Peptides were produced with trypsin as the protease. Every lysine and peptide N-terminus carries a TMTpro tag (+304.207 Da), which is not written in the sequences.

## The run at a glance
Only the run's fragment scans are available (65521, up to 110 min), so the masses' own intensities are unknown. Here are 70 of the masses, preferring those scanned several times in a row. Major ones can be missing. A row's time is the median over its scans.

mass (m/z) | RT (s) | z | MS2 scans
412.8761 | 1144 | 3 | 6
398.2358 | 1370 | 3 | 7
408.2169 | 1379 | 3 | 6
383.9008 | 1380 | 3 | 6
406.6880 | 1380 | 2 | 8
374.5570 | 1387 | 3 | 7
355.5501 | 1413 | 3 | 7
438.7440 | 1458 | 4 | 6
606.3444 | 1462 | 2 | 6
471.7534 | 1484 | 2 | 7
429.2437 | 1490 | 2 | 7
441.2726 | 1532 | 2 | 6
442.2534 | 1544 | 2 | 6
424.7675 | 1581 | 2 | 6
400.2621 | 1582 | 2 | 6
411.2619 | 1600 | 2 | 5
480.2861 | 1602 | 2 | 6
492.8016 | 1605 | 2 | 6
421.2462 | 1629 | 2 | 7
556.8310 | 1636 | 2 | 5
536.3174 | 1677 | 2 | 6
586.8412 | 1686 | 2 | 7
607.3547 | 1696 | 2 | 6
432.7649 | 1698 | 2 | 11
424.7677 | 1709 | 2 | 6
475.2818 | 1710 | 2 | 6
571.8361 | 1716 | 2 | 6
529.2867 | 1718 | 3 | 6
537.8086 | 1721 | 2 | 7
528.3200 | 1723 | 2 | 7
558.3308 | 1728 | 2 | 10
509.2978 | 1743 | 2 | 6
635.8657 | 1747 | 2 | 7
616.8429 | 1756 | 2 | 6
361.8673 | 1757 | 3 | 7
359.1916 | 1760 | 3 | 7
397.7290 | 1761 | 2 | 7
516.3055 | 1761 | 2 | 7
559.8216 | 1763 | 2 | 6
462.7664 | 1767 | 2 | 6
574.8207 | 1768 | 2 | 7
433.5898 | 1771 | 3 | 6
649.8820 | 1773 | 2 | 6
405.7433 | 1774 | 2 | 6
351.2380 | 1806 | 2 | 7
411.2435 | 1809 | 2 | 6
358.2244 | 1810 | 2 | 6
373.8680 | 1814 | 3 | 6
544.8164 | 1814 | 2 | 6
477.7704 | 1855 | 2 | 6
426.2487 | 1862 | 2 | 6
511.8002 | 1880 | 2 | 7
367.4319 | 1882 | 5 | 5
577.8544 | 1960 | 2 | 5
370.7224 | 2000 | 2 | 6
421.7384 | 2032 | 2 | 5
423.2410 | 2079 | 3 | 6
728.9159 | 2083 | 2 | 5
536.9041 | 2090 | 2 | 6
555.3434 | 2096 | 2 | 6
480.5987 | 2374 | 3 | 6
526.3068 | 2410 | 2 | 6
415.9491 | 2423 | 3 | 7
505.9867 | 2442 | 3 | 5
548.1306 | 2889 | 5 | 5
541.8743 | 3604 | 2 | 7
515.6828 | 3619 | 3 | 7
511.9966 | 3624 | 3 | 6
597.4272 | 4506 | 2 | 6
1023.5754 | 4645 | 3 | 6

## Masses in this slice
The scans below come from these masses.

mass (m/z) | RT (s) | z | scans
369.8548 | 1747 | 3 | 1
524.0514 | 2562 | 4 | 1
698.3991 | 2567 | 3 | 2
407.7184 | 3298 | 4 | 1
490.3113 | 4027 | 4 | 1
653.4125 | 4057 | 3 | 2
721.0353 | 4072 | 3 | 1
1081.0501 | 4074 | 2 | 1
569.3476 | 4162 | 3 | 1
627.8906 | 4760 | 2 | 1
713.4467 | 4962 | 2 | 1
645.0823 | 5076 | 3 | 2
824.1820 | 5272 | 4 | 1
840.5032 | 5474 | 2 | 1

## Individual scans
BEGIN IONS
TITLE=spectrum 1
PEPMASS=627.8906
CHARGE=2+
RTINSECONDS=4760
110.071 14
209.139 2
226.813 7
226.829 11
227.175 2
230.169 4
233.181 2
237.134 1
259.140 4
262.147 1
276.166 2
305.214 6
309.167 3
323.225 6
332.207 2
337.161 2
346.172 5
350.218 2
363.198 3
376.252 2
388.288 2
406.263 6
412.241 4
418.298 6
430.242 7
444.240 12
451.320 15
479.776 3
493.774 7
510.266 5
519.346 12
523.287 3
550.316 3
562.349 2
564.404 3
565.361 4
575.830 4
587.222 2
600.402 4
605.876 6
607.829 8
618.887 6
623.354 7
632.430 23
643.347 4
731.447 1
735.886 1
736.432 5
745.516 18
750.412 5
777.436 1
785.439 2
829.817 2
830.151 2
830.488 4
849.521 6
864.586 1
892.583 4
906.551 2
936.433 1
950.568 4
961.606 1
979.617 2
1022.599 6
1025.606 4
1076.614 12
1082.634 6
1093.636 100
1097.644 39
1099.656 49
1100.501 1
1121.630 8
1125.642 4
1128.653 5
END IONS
Candidates:
#1 TLILFSTR 99%
Ion assignments: b3 632.430; b4 745.516; b2 519.346; y5 623.354; y7 849.521; b1 406.263; tag ion 305.214; precursor-H2O²⁺ 618.887; y3-NH3 346.172; y6 736.432; y4 510.266; y2-NH3 259.140; b5 892.583; y3 363.198; b6 979.617; y2 276.166; b6-H2O 961.606; a5 864.586

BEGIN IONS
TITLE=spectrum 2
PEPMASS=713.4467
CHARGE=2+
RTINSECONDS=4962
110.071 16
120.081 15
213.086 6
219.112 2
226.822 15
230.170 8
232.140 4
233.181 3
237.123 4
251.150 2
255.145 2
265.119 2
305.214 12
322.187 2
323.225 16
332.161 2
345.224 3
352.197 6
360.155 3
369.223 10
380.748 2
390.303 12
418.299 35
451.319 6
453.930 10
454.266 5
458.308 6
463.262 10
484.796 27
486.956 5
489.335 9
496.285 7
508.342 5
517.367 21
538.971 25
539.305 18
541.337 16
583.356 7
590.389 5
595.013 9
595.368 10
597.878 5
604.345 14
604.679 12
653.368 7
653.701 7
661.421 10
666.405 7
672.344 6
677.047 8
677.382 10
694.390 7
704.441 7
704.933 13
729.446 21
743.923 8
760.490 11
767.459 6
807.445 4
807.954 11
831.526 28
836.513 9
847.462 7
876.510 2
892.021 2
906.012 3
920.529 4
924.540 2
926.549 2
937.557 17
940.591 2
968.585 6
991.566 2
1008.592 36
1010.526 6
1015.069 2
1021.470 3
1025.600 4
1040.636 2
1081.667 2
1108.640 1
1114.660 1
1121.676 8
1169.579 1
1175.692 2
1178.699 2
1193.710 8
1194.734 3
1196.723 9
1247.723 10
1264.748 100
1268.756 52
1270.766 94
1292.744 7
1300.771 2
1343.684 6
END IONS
Candidates:
#1 LATAVAHLIGR 99%
Ion assignments: y10 1008.592; b1 418.299; b6 831.526; b7²⁺ 484.796; y9 937.557; immonium H 110.071; b8²⁺ 541.337; precursor-NH3²⁺ 704.933; a1 390.303; tag ion 305.214; b5 760.490; y5 595.368; b4 661.421; b2 489.335; y8 836.513; y10-NH3²⁺ 496.285; precursor-H2O²⁺ 704.441; y6 666.405; b7 968.585; y4 458.308; b9²⁺ 597.878; b3 590.389; y9-NH3 920.529; y2 232.140; y3 345.224; AHL internal 322.187; b8 1081.667; y10-NH3 991.566; a7 940.591

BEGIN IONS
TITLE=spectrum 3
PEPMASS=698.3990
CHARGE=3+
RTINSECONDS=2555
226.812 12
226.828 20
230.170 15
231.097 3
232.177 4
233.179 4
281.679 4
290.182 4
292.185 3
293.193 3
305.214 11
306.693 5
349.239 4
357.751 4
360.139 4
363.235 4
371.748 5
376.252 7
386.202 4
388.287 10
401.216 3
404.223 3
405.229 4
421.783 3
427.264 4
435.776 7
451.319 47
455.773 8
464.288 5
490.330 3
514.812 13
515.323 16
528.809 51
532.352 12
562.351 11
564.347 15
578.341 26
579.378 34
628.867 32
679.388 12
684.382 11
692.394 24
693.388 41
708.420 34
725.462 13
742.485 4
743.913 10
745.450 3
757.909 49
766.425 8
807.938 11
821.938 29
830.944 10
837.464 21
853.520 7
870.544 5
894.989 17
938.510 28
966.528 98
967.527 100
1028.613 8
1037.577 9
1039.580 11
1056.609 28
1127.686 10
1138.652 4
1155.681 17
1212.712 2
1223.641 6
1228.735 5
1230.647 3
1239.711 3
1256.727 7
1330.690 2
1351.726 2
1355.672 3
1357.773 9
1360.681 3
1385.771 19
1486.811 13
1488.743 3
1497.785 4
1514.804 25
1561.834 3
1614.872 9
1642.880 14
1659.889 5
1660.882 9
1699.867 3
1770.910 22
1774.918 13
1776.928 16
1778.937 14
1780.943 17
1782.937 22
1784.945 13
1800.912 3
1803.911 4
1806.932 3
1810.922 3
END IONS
Candidates:
#1 ARPIQGEVTEEQK 99%
Ion assignments: b7²⁺ 528.809; b11²⁺ 757.909; y1 451.319; b10²⁺ 693.388; y3 708.420; y2 579.378; b9²⁺ 628.867; b12²⁺ 821.938; b7 1056.609; y5 938.510; b8²⁺ 578.341; b11 1514.804; precursor-H2O³⁺ 692.394; y4 837.464; b10 1385.771; b8 1155.681; b2-NH3 515.323; b12 1642.880; a11 1486.811; b4-NH3 725.462; b2 532.352; tag ion 305.214; y2-NH3 562.351; b10-H2O²⁺ 684.382; b7-NH3 1039.580; a8 1127.686; a12 1614.872; y6 1037.577; a10 1357.773; b6-NH3²⁺ 455.773; a7 1028.613; b5-NH3 853.520; b9 1256.727; b1 376.252; b5²⁺ 435.776; y8 1223.641; b6²⁺ 464.288; a9 1228.735; b4²⁺ 371.748; b5 870.544; b3-NH3²⁺ 306.693; b4-NH3²⁺ 363.235; b4 742.485; b5-NH3²⁺ 427.264; b8-NH3 1138.652; TEE internal 360.139; y2-NH3²⁺ 281.679; b11-NH3 1497.785; TE internal 231.097; y11 1561.834; b9-NH3 1239.711

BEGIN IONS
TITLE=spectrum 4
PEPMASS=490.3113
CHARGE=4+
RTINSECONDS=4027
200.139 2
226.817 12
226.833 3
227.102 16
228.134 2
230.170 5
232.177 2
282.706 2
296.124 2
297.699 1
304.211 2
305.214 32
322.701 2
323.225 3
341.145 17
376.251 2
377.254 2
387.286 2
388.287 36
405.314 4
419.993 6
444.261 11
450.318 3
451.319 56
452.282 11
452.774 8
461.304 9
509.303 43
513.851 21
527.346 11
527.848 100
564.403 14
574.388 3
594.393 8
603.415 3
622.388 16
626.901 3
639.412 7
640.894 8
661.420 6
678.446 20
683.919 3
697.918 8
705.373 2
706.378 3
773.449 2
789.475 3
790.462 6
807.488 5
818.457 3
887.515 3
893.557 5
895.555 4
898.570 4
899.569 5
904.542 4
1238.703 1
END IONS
Candidates:
#1 FGIKPENLK 99%
Ion assignments: b4²⁺ 527.848; y1 451.319; b2 509.303; tag ion 305.214; y3 678.446; PEN internal 341.145; b3 622.388; PE internal 227.102; y2 564.403; b1 452.282; y5-NH3²⁺ 444.261; b6²⁺ 640.894; a3 594.393; b7²⁺ 697.918; y5²⁺ 452.774; y4-NH3 790.462; y3-NH3 661.420; y4 807.488; y5 904.542; GIK internal 603.415; y5-NH3 887.515; y4-H2O 789.475; NL-CO internal 200.139; NL internal 228.134; KPEN internal 773.449; y2²⁺ 282.706

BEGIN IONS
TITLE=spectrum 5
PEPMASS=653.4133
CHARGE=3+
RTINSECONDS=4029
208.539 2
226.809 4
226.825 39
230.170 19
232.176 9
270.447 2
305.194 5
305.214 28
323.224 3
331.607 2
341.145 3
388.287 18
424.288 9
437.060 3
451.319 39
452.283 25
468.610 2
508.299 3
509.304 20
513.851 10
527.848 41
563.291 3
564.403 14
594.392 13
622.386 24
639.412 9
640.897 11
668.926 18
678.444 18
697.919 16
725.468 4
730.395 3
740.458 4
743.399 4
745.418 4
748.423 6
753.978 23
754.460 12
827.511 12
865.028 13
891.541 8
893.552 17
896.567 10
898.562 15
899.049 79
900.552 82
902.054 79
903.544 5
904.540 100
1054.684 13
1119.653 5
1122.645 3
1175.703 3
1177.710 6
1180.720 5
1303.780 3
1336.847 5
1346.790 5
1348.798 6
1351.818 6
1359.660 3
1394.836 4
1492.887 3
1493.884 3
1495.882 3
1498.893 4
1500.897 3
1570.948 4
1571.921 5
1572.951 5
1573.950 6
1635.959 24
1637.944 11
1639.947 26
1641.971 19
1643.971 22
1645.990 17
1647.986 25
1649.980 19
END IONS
The same neutral mass as scan 4, in a different charge state and at about the same time. Recurring here: that scan's b3, b4²⁺, b6²⁺, b7²⁺, y1, y2, y3 and y5.
Candidates:
#1 FGIKPENLK 99%
Ion assignments: y5 904.540; b4²⁺ 527.848; y1 451.319; tag ion 305.214; b1 452.283; b3 622.386; y8²⁺ 753.978; b2 509.304; y6²⁺ 668.926; y3 678.444; b7²⁺ 697.919; y2 564.403; a3 594.392; b4 1054.684; b8²⁺ 754.460; b6²⁺ 640.897; a1 424.288; y6 1336.847; b7 1394.836; y7²⁺ 725.468; PEN internal 341.145

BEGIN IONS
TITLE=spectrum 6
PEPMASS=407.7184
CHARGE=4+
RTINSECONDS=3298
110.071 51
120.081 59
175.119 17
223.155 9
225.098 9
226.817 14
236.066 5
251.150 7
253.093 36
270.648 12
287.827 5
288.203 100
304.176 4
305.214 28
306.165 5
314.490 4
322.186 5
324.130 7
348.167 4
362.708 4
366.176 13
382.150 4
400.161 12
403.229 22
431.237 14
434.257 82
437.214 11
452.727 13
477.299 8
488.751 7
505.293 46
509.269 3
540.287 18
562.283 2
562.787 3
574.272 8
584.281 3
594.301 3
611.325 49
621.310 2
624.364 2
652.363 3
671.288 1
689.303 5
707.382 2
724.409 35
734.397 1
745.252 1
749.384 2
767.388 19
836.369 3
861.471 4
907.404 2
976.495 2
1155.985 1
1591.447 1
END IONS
Candidates:
#1 EAFDHLAHDIR 99%
Ion assignments: y2 288.203; b1 434.257; immonium F 120.081; immonium H 110.071; y5 611.325; b2 505.293; DH internal 253.093; y6 724.409; tag ion 305.214; y3 403.229; b4 767.388; y4 540.287; y1 175.119; y7²⁺ 431.237; DHL internal 366.176; b5²⁺ 452.727; y4²⁺ 270.648; FDH internal 400.161; DHLA internal 437.214; DH-CO internal 225.098; HL-CO internal 223.155; a2 477.299; HL internal 251.150; y8²⁺ 488.751; AHD internal 324.130; y7³⁺ 287.827; y5²⁺ 306.165; HLA internal 322.186; y6²⁺ 362.708; y7 861.471; y9²⁺ iso1 562.787; b3 652.363; b6²⁺ 509.269; y5-NH3 594.301; y9²⁺ 562.283; a3 624.364; y6-NH3 707.382; b4-H2O 749.384; y8 976.495

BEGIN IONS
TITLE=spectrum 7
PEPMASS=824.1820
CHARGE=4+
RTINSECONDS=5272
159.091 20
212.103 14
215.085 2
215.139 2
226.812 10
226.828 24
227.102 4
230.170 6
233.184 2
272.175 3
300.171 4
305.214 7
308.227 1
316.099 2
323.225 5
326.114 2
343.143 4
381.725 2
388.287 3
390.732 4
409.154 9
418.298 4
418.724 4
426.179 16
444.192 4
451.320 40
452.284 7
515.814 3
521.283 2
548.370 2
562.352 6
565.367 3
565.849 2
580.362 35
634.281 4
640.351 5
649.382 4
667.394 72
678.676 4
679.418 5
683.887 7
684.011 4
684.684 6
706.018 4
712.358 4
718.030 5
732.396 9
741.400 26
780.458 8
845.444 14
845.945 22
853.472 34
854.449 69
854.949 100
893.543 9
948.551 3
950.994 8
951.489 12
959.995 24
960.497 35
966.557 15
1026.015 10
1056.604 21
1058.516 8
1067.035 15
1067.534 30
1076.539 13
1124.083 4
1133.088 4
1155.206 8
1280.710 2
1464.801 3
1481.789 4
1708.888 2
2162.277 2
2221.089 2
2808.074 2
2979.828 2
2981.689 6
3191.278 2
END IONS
Candidates:
#1 FLNTLYTMGPSPEPNM(+15.99)TILWSEK 55%
#2 FLNTLYTM(+15.99)GPSPEPNMTILWSEK 45%
These differ only in where the modification sits.
Ion assignments under the best match: y3 667.394; y1 451.320; y2 580.362; y4 853.472; b6 1056.604; immonium W 159.091; y5 966.557; b5 893.543; b4 780.458; tag ion 305.214; b1 452.284; y2-H2O 562.352; y4-NH3²⁺ 418.724; y3-H2O 649.382; y5-H2O 948.551; b2 565.367; y17-NH3 2221.089

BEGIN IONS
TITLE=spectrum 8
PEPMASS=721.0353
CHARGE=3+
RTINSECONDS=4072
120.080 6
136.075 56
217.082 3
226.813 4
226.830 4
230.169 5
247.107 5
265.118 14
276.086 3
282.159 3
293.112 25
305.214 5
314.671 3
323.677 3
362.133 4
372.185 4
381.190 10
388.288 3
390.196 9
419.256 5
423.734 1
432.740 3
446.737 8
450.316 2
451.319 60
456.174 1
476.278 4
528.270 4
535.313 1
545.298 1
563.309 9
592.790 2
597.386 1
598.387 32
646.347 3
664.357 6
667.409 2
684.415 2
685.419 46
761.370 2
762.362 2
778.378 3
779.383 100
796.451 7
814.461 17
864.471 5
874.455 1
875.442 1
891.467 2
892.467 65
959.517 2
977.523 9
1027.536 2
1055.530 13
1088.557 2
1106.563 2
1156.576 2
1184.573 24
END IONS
Candidates:
#1 NGSTDIYEYESFK 99%
Ion assignments: b5 779.383; b6 892.467; y1 451.319; immonium Y 136.075; y3 685.419; y2 598.387; YE internal 293.112; b8 1184.573; y4 814.461; YE-CO internal 265.118; b7 1055.530; b3 563.309; y5 977.523; y4-H2O 796.451; b4 664.357; immonium F 120.080; b1 419.256; tag ion 305.214; a6 864.471; b2 476.278; TD internal 217.082; b4-H2O 646.347; a7 1027.536; y3-H2O 667.409; y6 1106.563; b5-NH3 762.362; b5-H2O 761.370; a8 1156.576; y6-H2O 1088.557; y5-H2O 959.517; a3 535.313; b3-H2O 545.298; YEY internal 456.174; b6-H2O 874.455; b6-NH3 875.442

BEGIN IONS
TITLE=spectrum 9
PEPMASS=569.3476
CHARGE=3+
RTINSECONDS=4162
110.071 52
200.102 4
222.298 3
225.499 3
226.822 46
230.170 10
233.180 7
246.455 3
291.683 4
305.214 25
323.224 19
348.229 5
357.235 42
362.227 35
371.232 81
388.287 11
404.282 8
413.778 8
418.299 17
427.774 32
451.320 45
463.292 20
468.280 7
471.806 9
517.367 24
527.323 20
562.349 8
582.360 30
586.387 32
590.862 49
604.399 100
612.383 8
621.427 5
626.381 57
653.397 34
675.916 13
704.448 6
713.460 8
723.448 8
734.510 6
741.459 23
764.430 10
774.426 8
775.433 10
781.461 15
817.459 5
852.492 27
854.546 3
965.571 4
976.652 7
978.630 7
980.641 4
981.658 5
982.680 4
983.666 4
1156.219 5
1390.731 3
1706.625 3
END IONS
Candidates:
#1 LVSHLAQAMK 99%
Ion assignments: b3 604.399; b4²⁺ 371.232; immonium H 110.071; y1 451.320; b4-H2O²⁺ 362.227; y3 653.397; b5²⁺ 427.774; b3-H2O 586.387; y2 582.360; y5 852.492; tag ion 305.214; b2 517.367; b4 741.459; b6²⁺ 463.292; b7²⁺ 527.323; b1 418.299; y4 781.461; y4-NH3 764.430; a4 713.460; b4-H2O 723.448; y6 965.571; y2²⁺ 291.683; AQ internal 200.102; b5 854.546

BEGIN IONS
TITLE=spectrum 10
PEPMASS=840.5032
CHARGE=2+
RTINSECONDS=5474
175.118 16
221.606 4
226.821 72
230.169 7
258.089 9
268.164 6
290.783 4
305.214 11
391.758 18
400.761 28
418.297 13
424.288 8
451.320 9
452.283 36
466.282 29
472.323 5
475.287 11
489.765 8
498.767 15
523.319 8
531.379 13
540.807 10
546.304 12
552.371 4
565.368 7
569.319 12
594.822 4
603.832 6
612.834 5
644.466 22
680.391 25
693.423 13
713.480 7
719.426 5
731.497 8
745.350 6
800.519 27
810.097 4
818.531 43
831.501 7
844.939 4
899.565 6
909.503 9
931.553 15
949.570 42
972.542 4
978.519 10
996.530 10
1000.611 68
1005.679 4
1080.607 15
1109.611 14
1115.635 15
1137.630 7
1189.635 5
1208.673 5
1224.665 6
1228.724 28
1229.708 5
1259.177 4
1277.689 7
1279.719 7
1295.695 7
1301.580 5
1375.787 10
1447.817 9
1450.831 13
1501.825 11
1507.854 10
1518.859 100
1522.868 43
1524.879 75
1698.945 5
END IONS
Candidates:
#1 FLDTQSLVALIR 99%
Ion assignments: y9 1000.611; b1 452.283; y11 1228.724; b3 680.391; y1 175.118; y10 1115.635; b7 1109.611; tag ion 305.214; b10-NH3 1375.787; b6-H2O 978.519; b6 996.530; b5 909.503; a1 424.288; b2 565.368; b9 1279.719; precursor-H2O²⁺ 831.501; y8 899.565; y4 472.323; b8 1208.673

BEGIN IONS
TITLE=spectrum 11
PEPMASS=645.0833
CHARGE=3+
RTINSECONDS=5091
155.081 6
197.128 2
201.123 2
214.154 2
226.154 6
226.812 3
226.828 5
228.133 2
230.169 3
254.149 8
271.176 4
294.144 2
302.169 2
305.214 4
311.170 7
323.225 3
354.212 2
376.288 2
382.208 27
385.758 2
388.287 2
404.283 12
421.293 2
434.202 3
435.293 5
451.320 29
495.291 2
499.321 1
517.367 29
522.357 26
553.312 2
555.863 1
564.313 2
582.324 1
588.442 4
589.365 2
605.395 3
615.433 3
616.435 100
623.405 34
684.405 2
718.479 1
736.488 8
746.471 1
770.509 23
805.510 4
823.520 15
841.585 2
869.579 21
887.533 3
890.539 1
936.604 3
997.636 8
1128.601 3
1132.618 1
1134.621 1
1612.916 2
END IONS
Candidates:
#1 VLVPGVQISLTAK 99%
Ion assignments: b3 616.435; y3 623.405; y1 451.320; b2 517.367; PGVQ internal 382.208; y2 522.357; b5 770.509; b6 869.579; y5 823.520; b1 404.283; b7 997.636; y4 736.488; VPG internal 254.149; PG internal 155.081; a3 588.442; tag ion 305.214; y5-H2O 805.510; y6 936.604; y3-H2O 605.395; a6 841.585; VP internal 197.128; VQ internal 228.133; IS internal 201.123; a1 376.288; SLT internal 302.169; PGVQI internal 495.291; PGVQIS internal 582.324; y4-H2O 718.479

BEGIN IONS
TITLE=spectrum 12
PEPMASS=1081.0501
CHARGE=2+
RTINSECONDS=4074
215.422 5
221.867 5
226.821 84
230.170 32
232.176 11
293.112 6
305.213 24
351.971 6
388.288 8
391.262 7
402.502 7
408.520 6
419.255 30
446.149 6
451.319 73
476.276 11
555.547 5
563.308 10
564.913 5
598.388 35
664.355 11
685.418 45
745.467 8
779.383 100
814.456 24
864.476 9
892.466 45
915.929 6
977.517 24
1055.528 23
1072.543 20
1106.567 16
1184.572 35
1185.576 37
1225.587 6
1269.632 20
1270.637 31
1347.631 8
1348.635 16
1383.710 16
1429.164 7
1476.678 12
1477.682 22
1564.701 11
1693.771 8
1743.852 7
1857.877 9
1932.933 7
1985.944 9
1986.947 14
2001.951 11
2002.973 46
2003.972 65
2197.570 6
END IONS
The same neutral mass as scan 8, at another charge and at about the same time. The peaks in common include scan 8's b7, b8, y1, y2, y3, y4, y5 and y6.
Candidates:
#1 NGSTDIYEYESFK 99%
Ion assignments: b5 779.383; y1 451.319; y3 685.418; b6 892.466; b8 iso1 1185.576; y2 598.388; b8 1184.572; y7 iso1 1270.637; b1 419.255; y4 814.456; y5 977.517; tag ion 305.213; b7 1055.528; y7 1269.632; precursor-NH3²⁺ 1072.543; y6 1106.567; b10 1476.678; b2 476.276; b4 664.355; b3 563.308; a6 864.476; b9 1347.631; a1 391.262; YE internal 293.112

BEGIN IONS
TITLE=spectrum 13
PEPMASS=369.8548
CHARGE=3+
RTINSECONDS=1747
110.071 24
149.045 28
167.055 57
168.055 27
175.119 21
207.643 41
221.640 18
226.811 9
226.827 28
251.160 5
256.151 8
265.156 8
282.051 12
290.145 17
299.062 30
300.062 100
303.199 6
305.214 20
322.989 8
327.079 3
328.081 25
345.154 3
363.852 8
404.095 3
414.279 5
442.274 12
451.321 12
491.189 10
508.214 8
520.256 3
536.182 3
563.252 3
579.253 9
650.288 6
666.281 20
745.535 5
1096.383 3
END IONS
Candidates: no peptide assigned

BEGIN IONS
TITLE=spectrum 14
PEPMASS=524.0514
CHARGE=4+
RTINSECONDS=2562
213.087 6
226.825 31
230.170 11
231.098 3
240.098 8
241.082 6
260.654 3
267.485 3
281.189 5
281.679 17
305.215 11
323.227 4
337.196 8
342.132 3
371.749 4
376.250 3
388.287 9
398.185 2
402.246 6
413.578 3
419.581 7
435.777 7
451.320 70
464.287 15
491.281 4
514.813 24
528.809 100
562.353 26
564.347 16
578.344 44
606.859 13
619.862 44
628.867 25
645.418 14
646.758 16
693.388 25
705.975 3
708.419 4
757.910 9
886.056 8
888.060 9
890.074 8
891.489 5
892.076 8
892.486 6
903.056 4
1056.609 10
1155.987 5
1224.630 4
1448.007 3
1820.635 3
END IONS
Same neutral mass as scan 3, in a different charge state and at about the same time. The peaks in common include scan 3's b7, b7²⁺, b8²⁺, b9²⁺, b10²⁺, b11²⁺, y1 and y3.
Candidates:
#1 ARPIQGEVTEEQK 99%
Ion assignments: b7²⁺ 528.809; y1 451.320; b9-H2O²⁺ 619.862; b8²⁺ 578.344; y2-NH3 562.353; b9²⁺ 628.867; b10²⁺ 693.388; y2-NH3²⁺ 281.679; b6²⁺ 464.287; tag ion 305.215; b7 1056.609; b11²⁺ 757.910; b5²⁺ 435.777; TE-H2O internal 213.087; y3 708.419; b4²⁺ 371.749; TE internal 231.098; b1 376.250

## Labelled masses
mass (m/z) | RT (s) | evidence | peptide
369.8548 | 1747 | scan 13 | not assigned
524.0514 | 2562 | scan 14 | ARPIQGEVTEEQK
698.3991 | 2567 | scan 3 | ARPIQGEVTEEQK
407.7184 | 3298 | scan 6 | EAFDHLAHDIR
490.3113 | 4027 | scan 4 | FGIKPENLK
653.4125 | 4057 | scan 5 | FGIKPENLK
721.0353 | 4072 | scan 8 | NGSTDIYEYESFK
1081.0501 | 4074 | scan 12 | NGSTDIYEYESFK
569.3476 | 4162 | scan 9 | LVSHLAQAMK
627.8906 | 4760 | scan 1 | TLILFSTR
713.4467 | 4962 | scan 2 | LATAVAHLIGR
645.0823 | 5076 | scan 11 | VLVPGVQISLTAK
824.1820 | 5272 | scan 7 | FLNTLYTMGPSPEPNM(+15.99)TILWSEK (site uncertain)
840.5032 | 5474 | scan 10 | FLDTQSLVALIR